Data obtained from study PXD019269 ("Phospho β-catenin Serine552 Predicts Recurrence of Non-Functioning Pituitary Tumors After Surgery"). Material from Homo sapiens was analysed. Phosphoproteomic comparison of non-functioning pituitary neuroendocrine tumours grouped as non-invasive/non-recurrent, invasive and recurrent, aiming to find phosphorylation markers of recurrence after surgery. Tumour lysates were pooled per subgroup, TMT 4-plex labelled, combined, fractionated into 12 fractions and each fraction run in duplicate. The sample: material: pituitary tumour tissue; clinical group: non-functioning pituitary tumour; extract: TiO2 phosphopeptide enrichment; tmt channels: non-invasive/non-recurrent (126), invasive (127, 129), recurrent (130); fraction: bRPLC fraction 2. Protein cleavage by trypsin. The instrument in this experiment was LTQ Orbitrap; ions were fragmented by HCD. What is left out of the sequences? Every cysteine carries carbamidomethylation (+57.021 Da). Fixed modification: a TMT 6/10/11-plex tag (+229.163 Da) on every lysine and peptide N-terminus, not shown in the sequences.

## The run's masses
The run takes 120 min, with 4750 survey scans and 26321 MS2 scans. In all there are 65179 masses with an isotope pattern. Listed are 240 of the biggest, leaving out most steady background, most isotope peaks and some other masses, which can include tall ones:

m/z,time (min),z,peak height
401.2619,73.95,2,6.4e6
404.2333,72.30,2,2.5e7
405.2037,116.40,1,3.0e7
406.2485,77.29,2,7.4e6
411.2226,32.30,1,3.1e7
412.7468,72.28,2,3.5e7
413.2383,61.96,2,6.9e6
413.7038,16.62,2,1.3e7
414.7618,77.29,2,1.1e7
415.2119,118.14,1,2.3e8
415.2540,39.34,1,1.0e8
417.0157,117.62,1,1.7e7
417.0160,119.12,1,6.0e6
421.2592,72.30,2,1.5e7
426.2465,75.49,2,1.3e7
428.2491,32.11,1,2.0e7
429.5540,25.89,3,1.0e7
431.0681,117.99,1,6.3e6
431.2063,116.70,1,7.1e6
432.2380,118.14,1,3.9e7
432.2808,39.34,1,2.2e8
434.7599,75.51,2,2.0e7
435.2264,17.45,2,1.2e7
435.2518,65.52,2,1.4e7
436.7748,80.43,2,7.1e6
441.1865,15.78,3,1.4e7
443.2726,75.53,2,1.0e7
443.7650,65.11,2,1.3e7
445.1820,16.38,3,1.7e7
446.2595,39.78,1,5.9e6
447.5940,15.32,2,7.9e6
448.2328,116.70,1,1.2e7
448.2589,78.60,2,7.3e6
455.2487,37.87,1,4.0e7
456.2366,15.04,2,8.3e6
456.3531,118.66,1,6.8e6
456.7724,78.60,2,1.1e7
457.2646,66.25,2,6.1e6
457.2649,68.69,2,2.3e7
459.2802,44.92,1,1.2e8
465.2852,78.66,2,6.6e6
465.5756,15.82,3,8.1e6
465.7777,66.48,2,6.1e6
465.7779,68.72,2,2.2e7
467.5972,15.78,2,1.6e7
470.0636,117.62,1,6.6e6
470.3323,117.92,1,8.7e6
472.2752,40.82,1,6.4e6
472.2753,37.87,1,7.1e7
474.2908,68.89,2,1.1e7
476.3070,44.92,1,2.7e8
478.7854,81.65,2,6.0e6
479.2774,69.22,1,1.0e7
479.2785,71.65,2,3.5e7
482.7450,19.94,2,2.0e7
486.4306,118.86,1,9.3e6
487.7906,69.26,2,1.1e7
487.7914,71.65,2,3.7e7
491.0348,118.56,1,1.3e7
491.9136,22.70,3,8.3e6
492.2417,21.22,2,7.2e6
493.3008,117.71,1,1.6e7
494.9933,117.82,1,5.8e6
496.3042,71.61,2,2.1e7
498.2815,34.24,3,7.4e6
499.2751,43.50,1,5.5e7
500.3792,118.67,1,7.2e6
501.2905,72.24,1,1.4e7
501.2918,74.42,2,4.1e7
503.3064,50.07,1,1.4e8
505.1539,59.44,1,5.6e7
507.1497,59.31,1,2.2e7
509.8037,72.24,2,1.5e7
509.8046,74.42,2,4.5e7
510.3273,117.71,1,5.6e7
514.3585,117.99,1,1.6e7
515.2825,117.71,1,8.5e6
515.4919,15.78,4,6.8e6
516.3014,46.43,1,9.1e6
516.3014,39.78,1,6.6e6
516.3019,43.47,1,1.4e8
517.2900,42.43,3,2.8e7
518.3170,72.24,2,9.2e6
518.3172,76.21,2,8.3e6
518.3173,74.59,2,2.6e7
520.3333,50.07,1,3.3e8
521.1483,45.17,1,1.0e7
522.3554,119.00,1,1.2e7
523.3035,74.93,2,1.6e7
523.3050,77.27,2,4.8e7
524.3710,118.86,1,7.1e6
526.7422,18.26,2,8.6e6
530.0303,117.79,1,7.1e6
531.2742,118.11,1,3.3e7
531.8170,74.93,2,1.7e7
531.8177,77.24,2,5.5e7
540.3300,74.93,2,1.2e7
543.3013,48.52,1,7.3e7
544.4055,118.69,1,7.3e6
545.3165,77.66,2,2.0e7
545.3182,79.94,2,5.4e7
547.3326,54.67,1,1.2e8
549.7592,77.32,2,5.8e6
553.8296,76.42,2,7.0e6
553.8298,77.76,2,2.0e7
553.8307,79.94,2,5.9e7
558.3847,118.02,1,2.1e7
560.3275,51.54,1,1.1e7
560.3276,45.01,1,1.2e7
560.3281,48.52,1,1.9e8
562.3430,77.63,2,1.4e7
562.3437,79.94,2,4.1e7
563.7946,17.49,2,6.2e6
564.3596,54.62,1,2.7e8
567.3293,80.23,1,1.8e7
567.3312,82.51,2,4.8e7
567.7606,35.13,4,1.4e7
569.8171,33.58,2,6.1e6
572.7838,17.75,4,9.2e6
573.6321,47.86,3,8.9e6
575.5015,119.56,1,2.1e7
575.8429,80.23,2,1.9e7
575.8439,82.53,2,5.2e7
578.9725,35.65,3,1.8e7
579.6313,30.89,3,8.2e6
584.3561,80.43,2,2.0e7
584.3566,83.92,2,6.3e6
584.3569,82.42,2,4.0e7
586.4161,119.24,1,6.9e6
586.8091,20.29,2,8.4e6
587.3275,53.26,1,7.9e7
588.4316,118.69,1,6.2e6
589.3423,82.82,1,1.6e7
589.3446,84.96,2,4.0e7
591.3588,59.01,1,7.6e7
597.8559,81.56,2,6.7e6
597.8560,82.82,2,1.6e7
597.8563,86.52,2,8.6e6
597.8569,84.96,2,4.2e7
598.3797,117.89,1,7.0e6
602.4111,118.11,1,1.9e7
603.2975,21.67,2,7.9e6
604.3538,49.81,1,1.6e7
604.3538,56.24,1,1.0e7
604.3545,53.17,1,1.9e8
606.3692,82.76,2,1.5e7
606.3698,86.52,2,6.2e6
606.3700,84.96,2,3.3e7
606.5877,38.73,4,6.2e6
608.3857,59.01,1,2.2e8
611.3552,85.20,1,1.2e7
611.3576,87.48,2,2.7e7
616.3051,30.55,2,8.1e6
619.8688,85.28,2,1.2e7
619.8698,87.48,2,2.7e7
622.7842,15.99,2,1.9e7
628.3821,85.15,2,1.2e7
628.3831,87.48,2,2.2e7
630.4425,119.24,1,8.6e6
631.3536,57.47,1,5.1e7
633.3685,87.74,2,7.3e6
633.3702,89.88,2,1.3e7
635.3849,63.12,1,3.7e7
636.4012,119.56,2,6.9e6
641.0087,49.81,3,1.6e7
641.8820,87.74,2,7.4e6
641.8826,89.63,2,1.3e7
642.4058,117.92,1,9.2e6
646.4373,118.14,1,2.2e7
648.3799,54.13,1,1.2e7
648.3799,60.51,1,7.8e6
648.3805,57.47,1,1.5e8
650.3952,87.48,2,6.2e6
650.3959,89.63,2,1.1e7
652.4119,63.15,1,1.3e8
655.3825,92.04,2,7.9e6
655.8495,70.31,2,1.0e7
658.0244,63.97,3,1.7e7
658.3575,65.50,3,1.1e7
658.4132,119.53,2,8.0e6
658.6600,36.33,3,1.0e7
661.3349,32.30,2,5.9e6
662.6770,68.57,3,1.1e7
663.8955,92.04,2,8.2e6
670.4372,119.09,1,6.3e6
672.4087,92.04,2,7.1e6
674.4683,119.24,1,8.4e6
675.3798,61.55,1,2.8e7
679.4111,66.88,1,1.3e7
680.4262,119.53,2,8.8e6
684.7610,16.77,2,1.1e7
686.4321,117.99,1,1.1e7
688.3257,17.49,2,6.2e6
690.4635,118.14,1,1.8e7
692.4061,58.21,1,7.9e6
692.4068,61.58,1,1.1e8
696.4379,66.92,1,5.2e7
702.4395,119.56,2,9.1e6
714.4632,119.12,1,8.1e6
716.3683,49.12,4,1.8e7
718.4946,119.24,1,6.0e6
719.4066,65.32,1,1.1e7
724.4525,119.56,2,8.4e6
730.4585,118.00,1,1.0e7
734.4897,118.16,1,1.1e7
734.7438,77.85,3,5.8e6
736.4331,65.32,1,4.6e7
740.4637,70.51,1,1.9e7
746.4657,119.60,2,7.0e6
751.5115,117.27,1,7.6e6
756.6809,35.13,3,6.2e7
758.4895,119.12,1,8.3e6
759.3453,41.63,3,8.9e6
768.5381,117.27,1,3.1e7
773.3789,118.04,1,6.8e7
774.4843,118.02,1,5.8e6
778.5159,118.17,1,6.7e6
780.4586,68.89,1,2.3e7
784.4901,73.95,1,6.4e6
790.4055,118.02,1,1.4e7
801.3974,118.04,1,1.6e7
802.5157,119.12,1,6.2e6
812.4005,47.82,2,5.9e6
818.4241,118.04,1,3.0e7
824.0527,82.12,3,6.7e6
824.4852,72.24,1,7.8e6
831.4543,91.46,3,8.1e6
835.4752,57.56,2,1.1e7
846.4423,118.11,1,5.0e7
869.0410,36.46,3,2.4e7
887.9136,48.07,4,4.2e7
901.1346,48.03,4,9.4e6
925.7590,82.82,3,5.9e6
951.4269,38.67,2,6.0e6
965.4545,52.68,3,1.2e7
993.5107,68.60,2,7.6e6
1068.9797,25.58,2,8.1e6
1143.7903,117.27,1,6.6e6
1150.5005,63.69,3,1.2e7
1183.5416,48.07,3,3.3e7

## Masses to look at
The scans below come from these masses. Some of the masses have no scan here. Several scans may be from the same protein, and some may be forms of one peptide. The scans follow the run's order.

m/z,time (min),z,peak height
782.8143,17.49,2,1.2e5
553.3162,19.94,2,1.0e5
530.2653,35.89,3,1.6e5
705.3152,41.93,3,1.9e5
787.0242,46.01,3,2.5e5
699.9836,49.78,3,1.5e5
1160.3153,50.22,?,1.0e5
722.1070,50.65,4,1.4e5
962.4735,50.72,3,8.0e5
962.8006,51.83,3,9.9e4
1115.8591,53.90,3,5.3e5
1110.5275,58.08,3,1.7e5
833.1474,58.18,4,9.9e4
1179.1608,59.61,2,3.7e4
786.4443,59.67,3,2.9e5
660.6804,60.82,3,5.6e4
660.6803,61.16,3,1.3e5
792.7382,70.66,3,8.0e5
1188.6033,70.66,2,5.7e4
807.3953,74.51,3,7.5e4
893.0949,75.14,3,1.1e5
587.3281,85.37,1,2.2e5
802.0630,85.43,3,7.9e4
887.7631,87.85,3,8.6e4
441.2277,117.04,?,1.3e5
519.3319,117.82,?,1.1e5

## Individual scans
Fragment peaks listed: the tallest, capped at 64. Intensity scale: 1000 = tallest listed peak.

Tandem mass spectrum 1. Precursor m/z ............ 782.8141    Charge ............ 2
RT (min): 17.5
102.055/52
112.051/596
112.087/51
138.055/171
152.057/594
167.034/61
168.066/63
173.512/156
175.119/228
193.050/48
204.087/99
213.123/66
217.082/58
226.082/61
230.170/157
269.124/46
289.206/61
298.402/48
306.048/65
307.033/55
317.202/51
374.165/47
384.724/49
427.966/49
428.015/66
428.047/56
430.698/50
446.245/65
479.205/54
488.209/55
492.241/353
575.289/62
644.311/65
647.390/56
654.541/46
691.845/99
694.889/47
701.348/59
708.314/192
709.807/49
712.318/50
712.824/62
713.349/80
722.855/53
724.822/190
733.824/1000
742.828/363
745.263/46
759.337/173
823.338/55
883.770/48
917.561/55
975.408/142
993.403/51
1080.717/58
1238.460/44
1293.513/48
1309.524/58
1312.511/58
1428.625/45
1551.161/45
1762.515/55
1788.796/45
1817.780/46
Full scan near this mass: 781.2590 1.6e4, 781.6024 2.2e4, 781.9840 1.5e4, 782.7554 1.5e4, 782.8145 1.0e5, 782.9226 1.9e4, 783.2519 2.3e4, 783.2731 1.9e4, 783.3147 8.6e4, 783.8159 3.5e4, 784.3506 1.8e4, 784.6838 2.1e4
Proposed sequence: SEES[Phospho]DTDTSER
Estimated probability: 0.99
Alternatives: none found
Source protein: Oxysterol-binding protein-related protein 8 (OSBPL8, Q9BZF1)
Assignments:
* 175.12 = y1
* 492.24 = y4
* 708.31 = y6
* 823.34 = y7
* 317.20 = b1
* 446.25 = b2
* 575.29 = b3
* 374.17 = y3-17
* 644.31 = b4-98
* 759.34 = b5-98
* 975.41 = b7-98
* 289.21 = a1
* 733.82 = parent-98^2
* 102.06 = imm(E)
* 112.09 = imm(R-17)
* 230.17 = whole tag

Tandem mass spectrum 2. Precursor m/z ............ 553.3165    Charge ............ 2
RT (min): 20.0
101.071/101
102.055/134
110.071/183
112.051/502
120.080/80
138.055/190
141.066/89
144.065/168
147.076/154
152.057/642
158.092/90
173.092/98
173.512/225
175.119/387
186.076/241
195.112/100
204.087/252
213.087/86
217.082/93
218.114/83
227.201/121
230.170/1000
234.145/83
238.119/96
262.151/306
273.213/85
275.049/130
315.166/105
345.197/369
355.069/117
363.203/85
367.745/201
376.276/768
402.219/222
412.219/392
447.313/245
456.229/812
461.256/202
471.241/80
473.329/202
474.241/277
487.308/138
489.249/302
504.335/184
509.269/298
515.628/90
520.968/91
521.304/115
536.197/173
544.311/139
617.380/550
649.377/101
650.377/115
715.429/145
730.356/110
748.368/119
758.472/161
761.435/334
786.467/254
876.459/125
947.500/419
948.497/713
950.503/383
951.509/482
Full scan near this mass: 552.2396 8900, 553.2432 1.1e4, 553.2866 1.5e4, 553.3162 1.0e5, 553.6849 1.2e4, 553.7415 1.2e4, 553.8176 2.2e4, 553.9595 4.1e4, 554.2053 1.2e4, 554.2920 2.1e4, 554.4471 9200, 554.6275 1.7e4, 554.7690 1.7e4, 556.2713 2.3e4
Proposed sequence: DGSP[Oxidation]GAK
Estimated probability: 0.90
Alternatives: none found
Source protein: Collagen alpha-1(I) chain (COL1A1, P02452)
Assignments:
* 376.28 = y1
* 447.31 = y2
* 504.34 = y3
* 617.38 = y4
* 761.44 = y6
* 345.20 = b1
* 402.22 = b2
* 489.25 = b3
* 730.36 = b6
* 487.31 = y3-17
* 471.24 = b3-18
* 461.26 = a3
* 544.31 = parent-18^2
* 230.17 = whole tag

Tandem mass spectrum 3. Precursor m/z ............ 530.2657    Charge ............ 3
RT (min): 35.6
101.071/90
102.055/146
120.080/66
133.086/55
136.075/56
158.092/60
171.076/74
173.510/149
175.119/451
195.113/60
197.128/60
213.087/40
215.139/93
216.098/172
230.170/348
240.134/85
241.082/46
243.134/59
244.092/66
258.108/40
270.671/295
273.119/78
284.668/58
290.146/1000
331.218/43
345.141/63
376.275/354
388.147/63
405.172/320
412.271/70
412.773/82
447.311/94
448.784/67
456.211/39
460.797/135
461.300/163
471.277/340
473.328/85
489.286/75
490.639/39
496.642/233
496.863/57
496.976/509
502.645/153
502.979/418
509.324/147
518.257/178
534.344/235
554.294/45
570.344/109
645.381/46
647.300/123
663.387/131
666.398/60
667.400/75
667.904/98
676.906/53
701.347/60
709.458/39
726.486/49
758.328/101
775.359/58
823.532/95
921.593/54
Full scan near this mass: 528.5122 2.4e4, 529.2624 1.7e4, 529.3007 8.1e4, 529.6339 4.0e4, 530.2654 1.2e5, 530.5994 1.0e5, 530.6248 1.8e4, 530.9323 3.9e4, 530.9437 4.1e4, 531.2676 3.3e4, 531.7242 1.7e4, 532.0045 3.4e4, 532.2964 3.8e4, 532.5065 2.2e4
Proposed sequence: GGGGGGGGWRAAQ[Deamidated]DR
Estimated probability: 0.35
Alternatives: none found
Source protein: Transformer-2 protein homolog beta (TRA2B, P62995), if the peptide is right
Assignments:
* 175.12 = y1
* 290.15 = y2
* 158.09 = y1-17
* 273.12 = y2-17
* 554.29 = b6-18
* 230.17 = whole tag

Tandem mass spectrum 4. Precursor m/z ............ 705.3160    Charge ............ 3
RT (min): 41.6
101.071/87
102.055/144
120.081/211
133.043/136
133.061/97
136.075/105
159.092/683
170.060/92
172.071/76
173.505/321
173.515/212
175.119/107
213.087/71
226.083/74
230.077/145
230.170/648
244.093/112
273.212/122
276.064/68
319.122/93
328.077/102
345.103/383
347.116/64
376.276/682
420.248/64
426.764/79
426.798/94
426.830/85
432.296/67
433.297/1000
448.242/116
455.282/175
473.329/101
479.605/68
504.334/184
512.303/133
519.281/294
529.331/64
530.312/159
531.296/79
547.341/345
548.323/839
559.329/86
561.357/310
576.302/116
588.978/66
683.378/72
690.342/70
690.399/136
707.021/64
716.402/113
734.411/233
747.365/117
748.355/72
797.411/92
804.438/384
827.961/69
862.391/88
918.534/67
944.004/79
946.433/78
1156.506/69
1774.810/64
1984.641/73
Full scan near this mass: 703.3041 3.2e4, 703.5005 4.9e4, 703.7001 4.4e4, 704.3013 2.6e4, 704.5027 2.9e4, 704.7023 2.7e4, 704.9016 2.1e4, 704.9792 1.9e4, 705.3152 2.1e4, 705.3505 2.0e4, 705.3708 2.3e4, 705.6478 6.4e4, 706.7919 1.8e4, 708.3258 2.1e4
Proposed sequence: M[Oxidation]AAGNGNEDDCWN[Deamidated]GK
Estimated probability: 0.45
Alternatives: M[Oxidation]AAGNGN[Deamidated]EDDCWNGK (0.40)
Source protein: Glypican-4 (GPC4, O75487)
Assignments for the first candidate:
* 376.28 = y1
* 433.30 = y2
* 548.32 = y3
* 448.24 = b2
* 519.28 = b3
* 576.30 = b4
* 690.34 = b5
* 747.37 = b6
* 530.31 = y3-18
* 531.30 = y3-17
* 455.28 = b3-64
* 512.30 = b4-64
* 797.41 = b7-64
* 1156.51 = b10-64
* 420.25 = a2
* 102.06 = imm(E)
* 133.04 = imm(C(cam))
* 159.09 = imm(W)
* 230.17 = whole tag

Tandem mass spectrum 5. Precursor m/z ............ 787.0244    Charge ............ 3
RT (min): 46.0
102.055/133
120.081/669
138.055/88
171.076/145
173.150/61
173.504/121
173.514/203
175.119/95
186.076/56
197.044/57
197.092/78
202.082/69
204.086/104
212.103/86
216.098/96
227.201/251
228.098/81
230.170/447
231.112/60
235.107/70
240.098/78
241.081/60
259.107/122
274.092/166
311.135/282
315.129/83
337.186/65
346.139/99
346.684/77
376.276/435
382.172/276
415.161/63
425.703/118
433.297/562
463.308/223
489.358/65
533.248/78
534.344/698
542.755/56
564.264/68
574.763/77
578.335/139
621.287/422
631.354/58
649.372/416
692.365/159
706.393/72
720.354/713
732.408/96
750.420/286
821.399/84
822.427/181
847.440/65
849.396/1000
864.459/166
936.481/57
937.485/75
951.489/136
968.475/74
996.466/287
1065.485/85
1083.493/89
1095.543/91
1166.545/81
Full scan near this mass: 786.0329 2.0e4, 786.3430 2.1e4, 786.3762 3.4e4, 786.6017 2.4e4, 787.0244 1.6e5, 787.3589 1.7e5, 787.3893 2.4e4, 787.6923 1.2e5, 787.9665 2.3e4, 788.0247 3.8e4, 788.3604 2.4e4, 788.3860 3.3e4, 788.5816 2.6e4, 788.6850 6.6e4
Proposed sequence: CSGVEFSTS[Phospho]GSSNTDTGK
Estimated probability: 0.50
Alternatives: CSGVEFST[Phospho]SGSSNTDTGK (0.25); CSGVEFSTSGS[Phospho]SNTDTGK (0.15); CSGVEFS[Phospho]TSGSSNTDTGK (0.05)
The site of the modification is ambiguous.
Source protein: Non-selective voltage-gated ion channel VDAC2 (VDAC2, P45880)
Assignments for the first candidate:
* 376.28 = y1
* 433.30 = y2
* 534.34 = y3
* 649.37 = y4
* 750.42 = y5
* 864.46 = y6
* 951.49 = y7
* 1095.54 = y9
* 996.47 = b7
* 732.41 = y5-18
* 847.44 = y6-17
* 968.48 = a7
* 102.06 = imm(E)
* 120.08 = imm(F)
* 230.17 = whole tag

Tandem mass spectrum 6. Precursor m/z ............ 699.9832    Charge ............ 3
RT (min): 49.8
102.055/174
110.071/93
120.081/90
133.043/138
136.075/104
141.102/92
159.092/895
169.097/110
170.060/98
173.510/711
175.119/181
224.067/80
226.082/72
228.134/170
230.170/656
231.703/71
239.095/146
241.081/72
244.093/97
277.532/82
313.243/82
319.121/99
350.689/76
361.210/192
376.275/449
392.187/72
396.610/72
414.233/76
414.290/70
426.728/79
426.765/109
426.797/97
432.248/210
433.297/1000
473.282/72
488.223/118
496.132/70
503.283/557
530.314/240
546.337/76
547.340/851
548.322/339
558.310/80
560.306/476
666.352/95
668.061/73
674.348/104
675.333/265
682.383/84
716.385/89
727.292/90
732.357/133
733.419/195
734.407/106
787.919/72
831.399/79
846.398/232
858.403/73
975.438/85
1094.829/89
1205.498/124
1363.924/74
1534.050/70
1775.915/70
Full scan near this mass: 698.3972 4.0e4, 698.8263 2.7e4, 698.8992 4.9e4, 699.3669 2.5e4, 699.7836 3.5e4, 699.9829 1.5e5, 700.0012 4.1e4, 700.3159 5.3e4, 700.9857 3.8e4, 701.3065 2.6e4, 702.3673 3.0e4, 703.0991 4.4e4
Proposed sequence: MAAGN[Deamidated]GNEDDCWNGK
Estimated probability: 0.98
Alternatives: none found
Source protein: Glypican-4 (GPC4, O75487)
Assignments:
* 376.28 = y1
* 433.30 = y2
* 547.34 = y3
* 733.42 = y4
* 361.21 = b1
* 432.25 = b2
* 503.28 = b3
* 560.31 = b4
* 675.33 = b5
* 732.36 = b6
* 846.40 = b7
* 975.44 = b8
* 1205.50 = b10
* 530.31 = y3-17
* 414.23 = b2-18
* 226.08 = NE-18 internal
* 244.09 = NE internal
* 102.06 = imm(E)
* 133.04 = imm(C(cam))
* 159.09 = imm(W)
* 230.17 = whole tag

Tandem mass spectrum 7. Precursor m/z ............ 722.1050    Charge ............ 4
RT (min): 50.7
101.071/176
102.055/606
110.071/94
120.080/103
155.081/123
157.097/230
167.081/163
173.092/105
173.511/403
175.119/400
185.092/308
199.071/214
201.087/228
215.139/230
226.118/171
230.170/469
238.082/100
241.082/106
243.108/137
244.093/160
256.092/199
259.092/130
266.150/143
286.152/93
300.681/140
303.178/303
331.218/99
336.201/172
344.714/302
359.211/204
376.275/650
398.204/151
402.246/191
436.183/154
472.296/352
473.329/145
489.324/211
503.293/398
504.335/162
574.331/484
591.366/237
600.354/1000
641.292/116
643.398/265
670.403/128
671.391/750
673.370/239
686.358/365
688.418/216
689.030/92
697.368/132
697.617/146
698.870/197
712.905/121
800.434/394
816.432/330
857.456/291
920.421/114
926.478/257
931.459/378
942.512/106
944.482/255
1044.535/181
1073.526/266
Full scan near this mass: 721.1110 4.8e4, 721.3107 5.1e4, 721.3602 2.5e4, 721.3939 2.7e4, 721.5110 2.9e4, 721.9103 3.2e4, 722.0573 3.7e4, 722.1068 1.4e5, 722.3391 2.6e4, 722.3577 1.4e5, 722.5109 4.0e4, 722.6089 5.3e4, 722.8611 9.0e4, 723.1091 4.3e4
Proposed sequence: ELQAEGSEPSVNQDQLDNQATVQR
Estimated probability: 0.99
Alternatives: none found
Source protein: Guanine nucleotide exchange factor DBS (MCF2L, O15068)
Assignments:
* 175.12 = y1
* 303.18 = y2
* 402.25 = y3
* 503.29 = y4
* 574.33 = y5
* 816.43 = y7
* 931.46 = y8
* 1044.54 = y9
* 359.21 = b1
* 472.30 = b2
* 600.35 = b3
* 671.39 = b4
* 800.43 = b5
* 857.46 = b6
* 944.48 = b7
* 1073.53 = b8
* 286.15 = y2-17
* 926.48 = b7-18
* 331.22 = a1
* 643.40 = a4
* 155.08 = AT-18 internal
* 157.10 = PS-28 internal
* 167.08 = PS-18 internal
* 173.09 = AT internal
* 185.09 = PS internal
* 201.09 = AE internal
* 243.11 = NQ internal
* 244.09 = QD internal
* 398.20 = PSVN internal
* 641.29 = PSVNQD internal
* 101.07 = imm(Q)
* 102.06 = imm(E)
* 230.17 = whole tag

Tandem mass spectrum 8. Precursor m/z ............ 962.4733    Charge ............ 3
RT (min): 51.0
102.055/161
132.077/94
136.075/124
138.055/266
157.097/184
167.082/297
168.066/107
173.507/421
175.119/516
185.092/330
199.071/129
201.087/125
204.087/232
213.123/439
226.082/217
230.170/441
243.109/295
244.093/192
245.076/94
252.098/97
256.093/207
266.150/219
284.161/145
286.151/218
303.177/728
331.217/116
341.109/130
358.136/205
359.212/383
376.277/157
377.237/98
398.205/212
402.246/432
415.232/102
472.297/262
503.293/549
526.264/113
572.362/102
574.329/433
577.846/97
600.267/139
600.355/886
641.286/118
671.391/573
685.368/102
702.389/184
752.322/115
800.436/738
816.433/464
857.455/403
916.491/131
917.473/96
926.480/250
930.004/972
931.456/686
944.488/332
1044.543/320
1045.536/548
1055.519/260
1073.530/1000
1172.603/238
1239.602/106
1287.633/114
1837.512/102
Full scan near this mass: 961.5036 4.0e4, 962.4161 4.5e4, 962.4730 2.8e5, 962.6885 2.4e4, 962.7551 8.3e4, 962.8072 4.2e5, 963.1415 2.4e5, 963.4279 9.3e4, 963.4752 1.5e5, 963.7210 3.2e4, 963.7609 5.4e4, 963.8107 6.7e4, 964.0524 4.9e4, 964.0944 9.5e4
The same neutral mass as scan 7, in a different charge state and at about the same time. The peaks in common include scan 7's y1, y2, y3, y4, y5, y7, y8 and y9.
Proposed sequence: ELQAEGSEPSVNQDQLDNQATVQR
Estimated probability: 0.99
Alternatives: none found
Source protein: Guanine nucleotide exchange factor DBS (MCF2L, O15068)
Assignments:
* 175.12 = y1
* 303.18 = y2
* 402.25 = y3
* 503.29 = y4
* 574.33 = y5
* 702.39 = y6
* 816.43 = y7
* 931.46 = y8
* 1044.54 = y9
* 1172.60 = y10
* 1287.63 = y11
* 359.21 = b1
* 472.30 = b2
* 600.36 = b3
* 671.39 = b4
* 800.44 = b5
* 857.46 = b6
* 944.49 = b7
* 1073.53 = b8
* 286.15 = y2-17
* 685.37 = y6-17
* 926.48 = b7-18
* 1055.52 = b8-18
* 1239.60 = b10-18
* 331.22 = a1
* 572.36 = a3
* 916.49 = a7
* 1045.54 = a8
* 157.10 = PS-28 internal
* 167.08 = PS-18 internal
* 185.09 = PS internal
* 201.09 = AE internal
* 243.11 = NQ internal
* 244.09 = QD internal
* 266.15 = PSV-18 internal
* 284.16 = PSV internal
* 358.14 = NQD internal
* 398.21 = PSVN internal
* 526.26 = PSVNQ internal
* 641.29 = PSVNQD internal
* 102.06 = imm(E)
* 230.17 = whole tag

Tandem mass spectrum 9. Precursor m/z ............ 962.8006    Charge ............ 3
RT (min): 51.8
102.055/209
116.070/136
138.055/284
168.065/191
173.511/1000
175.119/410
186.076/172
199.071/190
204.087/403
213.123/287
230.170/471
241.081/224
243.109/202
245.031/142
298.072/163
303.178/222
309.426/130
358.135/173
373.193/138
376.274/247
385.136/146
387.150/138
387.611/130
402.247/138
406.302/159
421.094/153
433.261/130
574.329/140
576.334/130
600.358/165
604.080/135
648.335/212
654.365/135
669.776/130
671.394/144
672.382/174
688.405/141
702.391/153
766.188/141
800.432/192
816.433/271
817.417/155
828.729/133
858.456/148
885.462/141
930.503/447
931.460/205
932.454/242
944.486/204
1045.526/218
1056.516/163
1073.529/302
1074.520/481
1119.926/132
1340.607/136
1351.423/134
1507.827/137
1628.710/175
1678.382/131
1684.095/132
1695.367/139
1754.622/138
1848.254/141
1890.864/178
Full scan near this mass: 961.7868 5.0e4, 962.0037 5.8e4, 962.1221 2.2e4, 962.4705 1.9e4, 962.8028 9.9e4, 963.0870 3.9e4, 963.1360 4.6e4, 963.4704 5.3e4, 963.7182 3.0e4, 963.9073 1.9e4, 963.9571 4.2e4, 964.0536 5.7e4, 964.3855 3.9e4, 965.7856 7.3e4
Compared with scan 8, this peptide measures about 0.98 Da heavier. Shared peaks include scan 8's b5, b7, b8, y1, y2, y3, y5 and y6. Moved by the same mass: that scan's y7 to 817.42, y8 to 932.45, y9 to 1045.53.
Proposed sequence: ELQAEGSEPSVNQDQLDN[Deamidated]QATVQR
Estimated probability: 0.75
Alternatives: ELQAEGSEPSVN[Deamidated]QDQLDNQATVQR (0.10)
The site of the modification is ambiguous.
Source protein: Guanine nucleotide exchange factor DBS (MCF2L, O15068)
Assignments for the first candidate:
* 175.12 = y1
* 303.18 = y2
* 402.25 = y3
* 574.33 = y5
* 702.39 = y6
* 817.42 = y7
* 932.45 = y8
* 1045.53 = y9
* 600.36 = b3
* 671.39 = b4
* 800.43 = b5
* 944.49 = b7
* 1073.53 = b8
* 654.37 = b4-17
* 1056.52 = b8-17
* 358.14 = NQD internal
* 102.06 = imm(E)
* 230.17 = whole tag

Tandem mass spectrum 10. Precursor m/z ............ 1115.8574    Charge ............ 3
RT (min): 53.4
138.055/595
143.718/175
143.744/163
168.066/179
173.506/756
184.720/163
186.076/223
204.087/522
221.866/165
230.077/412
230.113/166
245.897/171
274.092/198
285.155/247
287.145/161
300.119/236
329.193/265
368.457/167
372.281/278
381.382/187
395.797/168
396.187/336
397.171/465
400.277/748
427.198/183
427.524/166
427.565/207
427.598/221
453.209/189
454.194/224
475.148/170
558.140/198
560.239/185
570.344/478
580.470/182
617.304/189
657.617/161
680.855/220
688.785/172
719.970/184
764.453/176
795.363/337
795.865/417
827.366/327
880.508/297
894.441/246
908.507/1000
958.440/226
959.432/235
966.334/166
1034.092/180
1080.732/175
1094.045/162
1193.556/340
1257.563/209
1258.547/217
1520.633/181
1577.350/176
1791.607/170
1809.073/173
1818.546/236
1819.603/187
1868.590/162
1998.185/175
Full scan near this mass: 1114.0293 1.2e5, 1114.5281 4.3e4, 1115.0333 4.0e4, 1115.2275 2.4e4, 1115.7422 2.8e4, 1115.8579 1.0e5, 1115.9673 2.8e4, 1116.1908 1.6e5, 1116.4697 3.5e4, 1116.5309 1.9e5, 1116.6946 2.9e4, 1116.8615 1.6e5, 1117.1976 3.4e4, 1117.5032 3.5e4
Proposed sequence: GLP[Oxidation]GP[Oxidation]PGAP[Oxidation]GPQGFQGPP[Oxidation]GEP[Oxidation]GEP[Oxidation]GASGPM[Oxidation]GPR
Estimated probability: 0.20
Alternatives: GLP[Oxidation]GPP[Oxidation]GAP[Oxidation]GPQGFQGP[Oxidation]PGEP[Oxidation]GEP[Oxidation]GASGPM[Oxidation]GPR (0.20)
The site of the modification is ambiguous.
Source protein: Collagen alpha-1(I) chain (COL1A1, P02452), if the peptide is right
Assignments for the first candidate:
* 329.19 = y3
* 287.15 = y5^2
* 958.44 = y10
* 1257.56 = y13
* 827.37 = y17^2
* 400.28 = b2
* 570.34 = b4
* 908.51 = b8
* 894.44 = y10-64
* 1193.56 = y13-64
* 795.36 = y17-64^2
* 372.28 = a2
* 880.51 = a8
* 300.12 = P[Oxidation]GE internal
* 396.19 = P[Oxidation]GPQ internal
* 397.17 = PP[Oxidation]GE internal
* 453.21 = P[Oxidation]GPQG internal
* 795.87 = y17-64^2 13C

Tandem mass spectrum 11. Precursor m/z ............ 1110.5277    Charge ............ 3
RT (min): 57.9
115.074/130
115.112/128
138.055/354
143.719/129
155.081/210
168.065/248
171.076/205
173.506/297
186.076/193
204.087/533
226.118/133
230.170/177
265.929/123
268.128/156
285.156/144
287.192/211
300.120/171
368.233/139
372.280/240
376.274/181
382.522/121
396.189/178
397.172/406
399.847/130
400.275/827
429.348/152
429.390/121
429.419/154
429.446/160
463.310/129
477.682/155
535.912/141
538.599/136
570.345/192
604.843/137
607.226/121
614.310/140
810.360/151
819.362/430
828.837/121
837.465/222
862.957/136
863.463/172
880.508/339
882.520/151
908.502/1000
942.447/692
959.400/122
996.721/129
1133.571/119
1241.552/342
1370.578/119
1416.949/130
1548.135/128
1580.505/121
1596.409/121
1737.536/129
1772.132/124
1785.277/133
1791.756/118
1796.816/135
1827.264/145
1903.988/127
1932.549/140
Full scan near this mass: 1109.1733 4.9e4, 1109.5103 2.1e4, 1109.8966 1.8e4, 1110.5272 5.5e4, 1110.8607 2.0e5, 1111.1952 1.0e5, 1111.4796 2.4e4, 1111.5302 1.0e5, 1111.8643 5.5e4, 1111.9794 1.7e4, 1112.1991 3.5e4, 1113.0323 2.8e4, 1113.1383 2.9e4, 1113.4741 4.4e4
Proposed sequence: GLP[Oxidation]GP[Oxidation]PGAP[Oxidation]GPQGFQGPP[Oxidation]GEP[Oxidation]GEP[Oxidation]GASGPMGPR
Estimated probability: 0.20
Alternatives: GLP[Oxidation]GPP[Oxidation]GAP[Oxidation]GPQGFQGP[Oxidation]PGEP[Oxidation]GEP[Oxidation]GASGPMGPR (0.20)
The site of the modification is ambiguous.
Source protein: Collagen alpha-1(I) chain (COL1A1, P02452), if the peptide is right
Assignments for the first candidate:
* 614.31 = y6
* 942.45 = y10
* 1241.55 = y13
* 1370.58 = y14
* 819.36 = y17^2
* 287.19 = b1
* 400.28 = b2
* 570.35 = b4
* 837.47 = b7
* 908.50 = b8
* 810.36 = y17-18^2
* 372.28 = a2
* 880.51 = a8
* 226.12 = PGA internal
* 268.13 = GP[Oxidation]P internal
* 300.12 = P[Oxidation]GE internal
* 396.19 = P[Oxidation]GPQ internal
* 397.17 = PP[Oxidation]GE internal
* 230.17 = whole tag

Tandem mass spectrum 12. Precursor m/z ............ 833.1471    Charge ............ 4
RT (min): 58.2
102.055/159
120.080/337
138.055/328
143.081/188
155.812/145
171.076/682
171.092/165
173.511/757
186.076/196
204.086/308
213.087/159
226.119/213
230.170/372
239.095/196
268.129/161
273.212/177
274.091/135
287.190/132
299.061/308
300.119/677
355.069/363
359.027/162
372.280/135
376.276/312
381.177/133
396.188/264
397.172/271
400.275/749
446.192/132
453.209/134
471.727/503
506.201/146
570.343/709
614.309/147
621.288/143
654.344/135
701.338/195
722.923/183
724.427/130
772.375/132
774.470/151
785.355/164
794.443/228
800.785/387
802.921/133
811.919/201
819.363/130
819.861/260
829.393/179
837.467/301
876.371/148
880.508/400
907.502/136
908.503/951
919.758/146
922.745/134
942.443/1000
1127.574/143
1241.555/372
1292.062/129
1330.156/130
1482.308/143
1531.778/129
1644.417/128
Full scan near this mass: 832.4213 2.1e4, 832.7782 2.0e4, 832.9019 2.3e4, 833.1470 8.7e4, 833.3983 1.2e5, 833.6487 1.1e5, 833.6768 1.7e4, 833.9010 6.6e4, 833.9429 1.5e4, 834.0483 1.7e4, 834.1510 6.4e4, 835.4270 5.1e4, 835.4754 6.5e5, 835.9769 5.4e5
Proposed sequence: GLP[Oxidation]GP[Oxidation]PGAP[Oxidation]GPQGFQGPP[Oxidation]GEP[Oxidation]GEP[Oxidation]GASGPMGPR
Estimated probability: 0.20
Alternatives: GLP[Oxidation]GPP[Oxidation]GAP[Oxidation]GPQGFQGP[Oxidation]PGEP[Oxidation]GEP[Oxidation]GASGPMGPR (0.20)
The site of the modification is ambiguous.
Source protein: Collagen alpha-1(I) chain (COL1A1, P02452), if the peptide is right
Assignments for the first candidate:
* 614.31 = y6
* 701.34 = y7
* 772.38 = y8
* 829.39 = y9
* 942.44 = y10
* 471.73 = y10^2
* 1241.56 = y13
* 819.36 = y17^2
* 287.19 = b1
* 400.28 = b2
* 570.34 = b4
* 837.47 = b7
* 908.50 = b8
* 372.28 = a2
* 880.51 = a8
* 226.12 = PGA internal
* 268.13 = GP[Oxidation]P internal
* 300.12 = P[Oxidation]GE internal
* 381.18 = P[Oxidation]GP[Oxidation]P internal
* 396.19 = P[Oxidation]GPQ internal
* 397.17 = PP[Oxidation]GE internal
* 453.21 = P[Oxidation]GPQG internal
* 102.06 = imm(E)
* 120.08 = imm(F)
* 230.17 = whole tag

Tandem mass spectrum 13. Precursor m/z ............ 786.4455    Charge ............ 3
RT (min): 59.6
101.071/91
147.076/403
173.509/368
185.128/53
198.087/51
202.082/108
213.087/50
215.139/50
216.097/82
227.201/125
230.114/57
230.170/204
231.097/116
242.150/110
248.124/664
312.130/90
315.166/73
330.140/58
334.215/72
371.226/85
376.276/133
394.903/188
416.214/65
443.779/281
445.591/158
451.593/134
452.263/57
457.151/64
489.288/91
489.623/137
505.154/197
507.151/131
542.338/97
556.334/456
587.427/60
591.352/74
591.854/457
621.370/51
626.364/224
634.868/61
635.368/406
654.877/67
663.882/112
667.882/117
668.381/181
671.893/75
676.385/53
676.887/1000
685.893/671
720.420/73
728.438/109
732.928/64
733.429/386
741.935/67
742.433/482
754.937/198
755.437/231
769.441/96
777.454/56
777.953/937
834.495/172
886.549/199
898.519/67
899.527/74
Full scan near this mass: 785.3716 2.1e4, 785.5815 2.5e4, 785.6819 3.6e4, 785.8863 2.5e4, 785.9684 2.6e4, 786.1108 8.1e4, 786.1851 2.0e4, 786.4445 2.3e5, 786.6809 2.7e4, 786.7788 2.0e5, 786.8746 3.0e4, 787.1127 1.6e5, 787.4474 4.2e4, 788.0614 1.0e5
Proposed sequence: KGAGNPQASTLALQSNITQ
Estimated probability: 0.99
Alternatives: none found
Source protein: Treacle protein (TCOF1, Q13428)
Assignments:
* 147.08 = y1
* 248.12 = y2
* 587.43 = b1
* 886.55 = b5
* 443.78 = b5^2
* 556.33 = b7^2
* 591.85 = b8^2
* 635.37 = b9^2
* 685.89 = b10^2
* 742.43 = b11^2
* 777.95 = b12^2
* 834.50 = b13^2
* 898.52 = b14^2
* 230.11 = y2-18
* 231.10 = y2-17
* 626.36 = b9-18^2
* 676.89 = b10-18^2
* 733.43 = b11-18^2
* 769.44 = b12-17^2
* 185.13 = LA internal
* 198.09 = QS-18 internal
* 202.08 = SN internal
* 215.14 = TL internal
* 216.10 = QS internal
* 242.15 = LQ internal
* 312.13 = QSN-18 internal
* 315.17 = SNI internal
* 330.14 = QSN internal
* 416.21 = SNIT internal
* 101.07 = imm(Q)
* 230.17 = whole tag

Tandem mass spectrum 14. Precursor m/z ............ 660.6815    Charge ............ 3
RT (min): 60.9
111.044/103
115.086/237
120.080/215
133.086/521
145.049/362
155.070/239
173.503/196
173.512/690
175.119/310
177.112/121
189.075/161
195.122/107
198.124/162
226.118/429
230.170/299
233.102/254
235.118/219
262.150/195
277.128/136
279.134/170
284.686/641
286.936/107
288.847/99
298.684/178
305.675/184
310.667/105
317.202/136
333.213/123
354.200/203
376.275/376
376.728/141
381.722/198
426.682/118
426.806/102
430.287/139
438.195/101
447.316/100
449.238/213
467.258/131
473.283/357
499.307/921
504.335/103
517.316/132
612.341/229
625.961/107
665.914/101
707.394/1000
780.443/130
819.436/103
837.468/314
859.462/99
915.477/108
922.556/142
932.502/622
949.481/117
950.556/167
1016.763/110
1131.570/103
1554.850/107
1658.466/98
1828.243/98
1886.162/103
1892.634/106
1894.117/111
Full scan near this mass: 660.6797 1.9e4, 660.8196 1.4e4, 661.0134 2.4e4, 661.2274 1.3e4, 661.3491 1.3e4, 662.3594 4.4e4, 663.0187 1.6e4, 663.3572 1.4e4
Proposed sequence: SIS[Phospho]PPSGLPQPHGGALR
Estimated probability: 0.60
Alternatives: SISPPS[Phospho]GLPQPHGGALR (0.40)
The site of the modification is ambiguous.
Source protein: Whirlin (WHRN, Q9P202)
Assignments for the first candidate:
* 175.12 = y1
* 473.28 = y5
* 305.68 = y6^2
* 707.39 = y7
* 354.20 = y7^2
* 932.50 = y9
* 317.20 = b1
* 430.29 = b2
* 915.48 = y9-17
* 499.31 = b3-98
* 780.44 = b6-98
* 837.47 = b7-98
* 950.56 = b8-98
* 230.17 = whole tag

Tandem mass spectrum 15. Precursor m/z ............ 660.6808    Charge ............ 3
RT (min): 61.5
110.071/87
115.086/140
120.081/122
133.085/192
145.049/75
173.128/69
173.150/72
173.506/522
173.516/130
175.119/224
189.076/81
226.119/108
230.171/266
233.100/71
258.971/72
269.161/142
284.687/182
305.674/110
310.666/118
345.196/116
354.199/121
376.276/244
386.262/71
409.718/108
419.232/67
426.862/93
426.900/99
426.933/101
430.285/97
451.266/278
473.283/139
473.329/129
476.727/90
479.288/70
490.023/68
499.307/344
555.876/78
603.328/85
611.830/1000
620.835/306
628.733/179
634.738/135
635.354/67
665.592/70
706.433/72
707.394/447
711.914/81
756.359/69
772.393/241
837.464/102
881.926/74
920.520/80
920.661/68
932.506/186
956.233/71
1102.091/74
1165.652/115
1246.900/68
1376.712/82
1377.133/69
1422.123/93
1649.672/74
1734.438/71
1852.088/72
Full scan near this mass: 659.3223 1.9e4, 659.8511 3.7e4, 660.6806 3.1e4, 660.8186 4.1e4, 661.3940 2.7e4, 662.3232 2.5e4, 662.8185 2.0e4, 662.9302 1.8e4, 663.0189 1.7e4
Proposed sequence: SIS[Phospho]PPSGLPQPHGGALR
Estimated probability: 0.90
Alternatives: SISPPS[Phospho]GLPQPHGGALR (0.05)
The site of the modification is ambiguous.
Source protein: Whirlin (WHRN, Q9P202)
Assignments for the first candidate:
* 175.12 = y1
* 473.28 = y5
* 305.67 = y6^2
* 707.39 = y7
* 354.20 = y7^2
* 932.51 = y9
* 430.29 = b2
* 409.72 = y8-17^2
* 499.31 = b3-98
* 837.46 = b7-98
* 110.07 = imm(H)
* 230.17 = whole tag

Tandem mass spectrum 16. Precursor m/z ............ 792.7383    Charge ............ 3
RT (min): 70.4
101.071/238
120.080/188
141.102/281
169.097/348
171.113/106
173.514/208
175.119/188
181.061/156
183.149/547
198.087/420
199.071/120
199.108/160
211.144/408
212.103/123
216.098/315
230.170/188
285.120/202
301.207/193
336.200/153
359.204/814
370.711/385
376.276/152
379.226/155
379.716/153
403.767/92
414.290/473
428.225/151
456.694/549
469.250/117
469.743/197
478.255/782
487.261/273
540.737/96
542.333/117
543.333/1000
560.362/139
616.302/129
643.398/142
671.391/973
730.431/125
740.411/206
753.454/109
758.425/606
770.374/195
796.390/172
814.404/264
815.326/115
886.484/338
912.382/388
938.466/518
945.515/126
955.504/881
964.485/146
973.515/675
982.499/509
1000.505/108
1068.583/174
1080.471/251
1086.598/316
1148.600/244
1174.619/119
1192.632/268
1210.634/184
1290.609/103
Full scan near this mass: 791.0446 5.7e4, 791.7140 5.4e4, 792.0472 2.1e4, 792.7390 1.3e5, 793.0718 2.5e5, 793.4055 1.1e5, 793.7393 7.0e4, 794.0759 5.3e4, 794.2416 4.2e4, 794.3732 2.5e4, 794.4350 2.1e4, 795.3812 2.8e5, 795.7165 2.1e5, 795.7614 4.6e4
Proposed sequence: ALEQSQSLPLPAPTSTS[Phospho]PSR
Estimated probability: 0.95
Alternatives: none found
Source protein: Guanine nucleotide exchange factor DBS (MCF2L, O15068)
Assignments:
* 175.12 = y1
* 359.20 = y3
* 815.33 = y7
* 912.38 = y8
* 456.69 = y8^2
* 1080.47 = y10
* 540.74 = y10^2
* 1290.61 = y12
* 301.21 = b1
* 414.29 = b2
* 543.33 = b3
* 671.39 = b4
* 758.43 = b5
* 886.48 = b6
* 973.52 = b7
* 1086.60 = b8
* 428.23 = y4-98
* 616.30 = y6-98
* 814.40 = y8-98
* 982.50 = y10-98
* 1192.63 = y12-98
* 740.41 = b5-18
* 955.50 = b7-18
* 1068.58 = b8-18
* 643.40 = a4
* 730.43 = a5
* 945.52 = a7
* 141.10 = PA-28 internal
* 169.10 = PA internal
* 171.11 = PT-28 internal
* 183.15 = LP-28 internal
* 198.09 = QS-18 internal
* 199.11 = PT internal
* 211.14 = LP internal
* 216.10 = QS internal
* 101.07 = imm(Q)
* 230.17 = whole tag

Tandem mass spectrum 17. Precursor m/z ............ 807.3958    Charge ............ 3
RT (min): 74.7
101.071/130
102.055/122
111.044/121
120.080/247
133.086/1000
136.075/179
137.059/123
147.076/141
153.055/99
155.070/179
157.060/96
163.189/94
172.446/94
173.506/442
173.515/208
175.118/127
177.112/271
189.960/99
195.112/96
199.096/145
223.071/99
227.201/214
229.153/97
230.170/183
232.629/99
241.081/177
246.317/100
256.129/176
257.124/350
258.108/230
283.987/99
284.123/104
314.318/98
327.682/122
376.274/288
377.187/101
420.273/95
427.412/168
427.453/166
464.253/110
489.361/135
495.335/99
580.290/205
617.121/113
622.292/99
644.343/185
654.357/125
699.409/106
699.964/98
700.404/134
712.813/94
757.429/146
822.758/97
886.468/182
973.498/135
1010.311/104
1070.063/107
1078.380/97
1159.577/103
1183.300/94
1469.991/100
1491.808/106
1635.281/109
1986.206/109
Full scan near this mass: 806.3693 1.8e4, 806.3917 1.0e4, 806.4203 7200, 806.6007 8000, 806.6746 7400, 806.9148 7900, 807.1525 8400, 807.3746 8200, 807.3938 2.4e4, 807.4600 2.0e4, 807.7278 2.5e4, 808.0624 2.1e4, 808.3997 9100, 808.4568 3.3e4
Proposed sequence: VAEDLESEGLM[Oxidation]AEEVQAVQQ
Estimated probability: 0.90
Alternatives: none found
Source protein: Spectrin alpha chain, non-erythrocytic 1 (SPTAN1, Q13813)
Assignments:
* 147.08 = y1
* 644.34 = b4
* 757.43 = b5
* 886.47 = b6
* 973.50 = b7
* 1159.58 = b9
* 257.12 = y2-18
* 258.11 = y2-17
* 101.07 = imm(Q)
* 102.06 = imm(E)
* 230.17 = whole tag

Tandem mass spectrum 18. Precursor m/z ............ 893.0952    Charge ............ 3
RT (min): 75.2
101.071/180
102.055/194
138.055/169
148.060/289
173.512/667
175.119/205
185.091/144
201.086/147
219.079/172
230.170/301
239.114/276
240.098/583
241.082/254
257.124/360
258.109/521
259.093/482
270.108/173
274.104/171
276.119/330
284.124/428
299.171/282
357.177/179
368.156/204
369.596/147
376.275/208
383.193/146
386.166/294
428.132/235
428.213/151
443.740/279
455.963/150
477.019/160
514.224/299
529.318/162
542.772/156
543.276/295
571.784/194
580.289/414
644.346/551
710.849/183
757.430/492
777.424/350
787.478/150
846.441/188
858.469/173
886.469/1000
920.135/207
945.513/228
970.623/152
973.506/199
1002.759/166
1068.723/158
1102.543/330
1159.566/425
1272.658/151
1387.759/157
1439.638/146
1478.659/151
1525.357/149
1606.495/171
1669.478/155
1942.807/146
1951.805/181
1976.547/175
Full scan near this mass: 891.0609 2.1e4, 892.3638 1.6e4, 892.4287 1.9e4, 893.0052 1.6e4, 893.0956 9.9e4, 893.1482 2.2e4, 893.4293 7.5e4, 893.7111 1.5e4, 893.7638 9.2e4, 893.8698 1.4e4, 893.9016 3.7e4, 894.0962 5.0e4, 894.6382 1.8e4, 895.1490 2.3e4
Relative to scan 17, this peptide measures about 257.10 Da heavier. The peaks in common include that scan's b4, b5, b6, b7 and b9.
Proposed sequence: VAEDLESEGLM[Oxidation]AEEVQAVQQQE
Estimated probability: 0.90
Alternatives: none found
Source protein: Spectrin alpha chain, non-erythrocytic 1 (SPTAN1, Q13813)
Assignments:
* 148.06 = y1
* 276.12 = y2
* 529.32 = b3
* 644.35 = b4
* 757.43 = b5
* 886.47 = b6
* 973.51 = b7
* 1102.54 = b8
* 1159.57 = b9
* 1272.66 = b10
* 258.11 = y2-18
* 259.09 = y2-17
* 386.17 = y3-18
* 514.22 = y4-18
* 945.51 = a7
* 274.10 = SEG internal
* 299.17 = VQA internal
* 357.18 = EVQ internal
* 428.21 = EVQA internal
* 101.07 = imm(Q)
* 102.06 = imm(E)
* 230.17 = whole tag

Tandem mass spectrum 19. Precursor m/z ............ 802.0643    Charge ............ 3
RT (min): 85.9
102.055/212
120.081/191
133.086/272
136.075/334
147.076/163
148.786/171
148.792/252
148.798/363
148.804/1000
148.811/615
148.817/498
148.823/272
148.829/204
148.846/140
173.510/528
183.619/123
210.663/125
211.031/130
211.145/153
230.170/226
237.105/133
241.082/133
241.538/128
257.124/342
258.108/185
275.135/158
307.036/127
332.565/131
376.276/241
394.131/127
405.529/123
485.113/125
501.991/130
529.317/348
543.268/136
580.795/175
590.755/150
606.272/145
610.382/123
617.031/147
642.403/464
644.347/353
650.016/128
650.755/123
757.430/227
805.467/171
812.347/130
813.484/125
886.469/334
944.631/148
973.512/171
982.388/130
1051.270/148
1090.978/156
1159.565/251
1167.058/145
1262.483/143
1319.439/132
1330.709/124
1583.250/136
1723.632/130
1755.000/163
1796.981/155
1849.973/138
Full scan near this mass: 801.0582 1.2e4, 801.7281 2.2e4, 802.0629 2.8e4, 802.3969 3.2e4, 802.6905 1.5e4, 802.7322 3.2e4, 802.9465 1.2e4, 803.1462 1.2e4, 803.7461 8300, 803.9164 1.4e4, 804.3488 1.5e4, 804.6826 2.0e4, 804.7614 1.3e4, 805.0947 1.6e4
Against scan 17, this peptide measures about 15.99 Da lighter. Shared peaks include scan 17's b4, b5, b6, b7, b9 and y1.
Proposed sequence: VAEDLESEGLMAEEVQAVQQ
Estimated probability: 0.90
Alternatives: none found
Source protein: Spectrin alpha chain, non-erythrocytic 1 (SPTAN1, Q13813)
Assignments:
* 147.08 = y1
* 275.14 = y2
* 529.32 = b3
* 644.35 = b4
* 757.43 = b5
* 886.47 = b6
* 973.51 = b7
* 1159.57 = b9
* 257.12 = y2-18
* 258.11 = y2-17
* 102.06 = imm(E)
* 230.17 = whole tag

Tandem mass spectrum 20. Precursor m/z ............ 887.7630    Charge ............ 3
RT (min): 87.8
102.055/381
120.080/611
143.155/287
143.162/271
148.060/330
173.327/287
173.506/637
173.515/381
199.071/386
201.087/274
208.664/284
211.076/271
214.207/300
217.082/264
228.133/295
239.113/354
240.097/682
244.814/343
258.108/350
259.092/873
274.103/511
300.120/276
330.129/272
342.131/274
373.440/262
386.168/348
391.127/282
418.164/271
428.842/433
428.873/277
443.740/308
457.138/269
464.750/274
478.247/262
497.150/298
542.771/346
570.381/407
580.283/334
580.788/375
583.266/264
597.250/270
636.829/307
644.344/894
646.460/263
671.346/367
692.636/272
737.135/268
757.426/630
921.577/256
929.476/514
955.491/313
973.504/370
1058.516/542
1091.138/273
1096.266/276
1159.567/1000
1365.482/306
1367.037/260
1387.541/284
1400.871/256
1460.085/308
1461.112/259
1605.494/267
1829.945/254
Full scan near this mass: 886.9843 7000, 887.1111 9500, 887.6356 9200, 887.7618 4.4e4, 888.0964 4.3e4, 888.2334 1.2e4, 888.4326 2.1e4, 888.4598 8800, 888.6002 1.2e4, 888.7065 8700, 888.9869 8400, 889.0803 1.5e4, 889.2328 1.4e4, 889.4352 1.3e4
Compared with scan 18, this peptide measures about 16.00 Da lighter. Recurring here: that scan's b4, b5, b7, b9 and y1.
Proposed sequence: VAEDLESEGLMAEEVQAVQQQE
Estimated probability: 0.90
Alternatives: none found
Source protein: Spectrin alpha chain, non-erythrocytic 1 (SPTAN1, Q13813)
Assignments:
* 148.06 = y1
* 929.48 = y8
* 1058.52 = y9
* 644.34 = b4
* 757.43 = b5
* 973.50 = b7
* 1159.57 = b9
* 258.11 = y2-18
* 259.09 = y2-17
* 386.17 = y3-18
* 955.49 = b7-18
* 274.10 = SEG internal
* 330.13 = AEE internal
* 102.06 = imm(E)

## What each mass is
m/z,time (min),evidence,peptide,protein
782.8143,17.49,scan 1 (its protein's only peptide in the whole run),SEES[Phospho]DTDTSER,OSBPL8 (rests on one peptide)
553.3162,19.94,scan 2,DGSP[Oxidation]GAK,COL1A1
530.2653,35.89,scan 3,GGGGGGGGWRAAQ[Deamidated]DR (only a guess),"TRA2B, if the peptide is right"
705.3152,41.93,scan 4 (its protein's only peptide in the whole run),M[Oxidation]AAGNGNEDDCWN[Deamidated]GK (uncertain),GPC4 (rests on one peptide)
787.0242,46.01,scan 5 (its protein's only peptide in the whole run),CSGVEFSTS[Phospho]GSSNTDTGK (site uncertain),VDAC2 (rests on one peptide)
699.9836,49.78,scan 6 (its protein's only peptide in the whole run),MAAGN[Deamidated]GNEDDCWNGK,GPC4 (rests on one peptide)
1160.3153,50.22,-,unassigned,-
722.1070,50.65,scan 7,ELQAEGSEPSVNQDQLDNQATVQR,MCF2L
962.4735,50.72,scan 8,ELQAEGSEPSVNQDQLDNQATVQR,MCF2L
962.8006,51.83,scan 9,ELQAEGSEPSVNQDQLDN[Deamidated]QATVQR (site uncertain),MCF2L
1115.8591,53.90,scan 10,GLP[Oxidation]GP[Oxidation]PGAP[Oxidation]GPQGFQGPP[Oxidation]GEP[Oxidation]GEP[Oxidation]GASGPM[Oxidation]GPR (only a guess),"COL1A1, if the peptide is right"
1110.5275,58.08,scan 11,GLP[Oxidation]GP[Oxidation]PGAP[Oxidation]GPQGFQGPP[Oxidation]GEP[Oxidation]GEP[Oxidation]GASGPMGPR (only a guess),"COL1A1, if the peptide is right"
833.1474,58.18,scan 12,GLP[Oxidation]GP[Oxidation]PGAP[Oxidation]GPQGFQGPP[Oxidation]GEP[Oxidation]GEP[Oxidation]GASGPMGPR (only a guess),"COL1A1, if the peptide is right"
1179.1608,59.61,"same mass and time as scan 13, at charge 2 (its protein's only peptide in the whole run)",KGAGNPQASTLALQSNITQ,TCOF1 (rests on one peptide)
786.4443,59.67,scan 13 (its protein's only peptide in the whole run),KGAGNPQASTLALQSNITQ,TCOF1 (rests on one peptide)
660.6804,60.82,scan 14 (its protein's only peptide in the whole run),SIS[Phospho]PPSGLPQPHGGALR (site uncertain),WHRN (rests on one peptide)
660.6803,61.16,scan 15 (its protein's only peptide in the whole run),SIS[Phospho]PPSGLPQPHGGALR (site uncertain),WHRN (rests on one peptide)
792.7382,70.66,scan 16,ALEQSQSLPLPAPTSTS[Phospho]PSR,MCF2L
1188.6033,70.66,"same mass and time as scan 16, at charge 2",ALEQSQSLPLPAPTSTS[Phospho]PSR,MCF2L
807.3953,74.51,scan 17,VAEDLESEGLM[Oxidation]AEEVQAVQQ,SPTAN1
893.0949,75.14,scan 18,VAEDLESEGLM[Oxidation]AEEVQAVQQQE,SPTAN1
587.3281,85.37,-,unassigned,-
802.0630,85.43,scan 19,VAEDLESEGLMAEEVQAVQQ,SPTAN1
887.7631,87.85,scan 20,VAEDLESEGLMAEEVQAVQQQE,SPTAN1
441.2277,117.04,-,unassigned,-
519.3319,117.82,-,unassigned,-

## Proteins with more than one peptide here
- Scans 7, 8, 9 and 16: 2 peptides of Guanine nucleotide exchange factor DBS (MCF2L, O15068). These scans cover residues 301-324 and 959-978 of its 1137 residues.
- Scans 17, 18, 19 and 20: 2 peptides of Spectrin alpha chain, non-erythrocytic 1 (SPTAN1, Q13813). These scans cover residues 1153-1174 of its 2472 residues.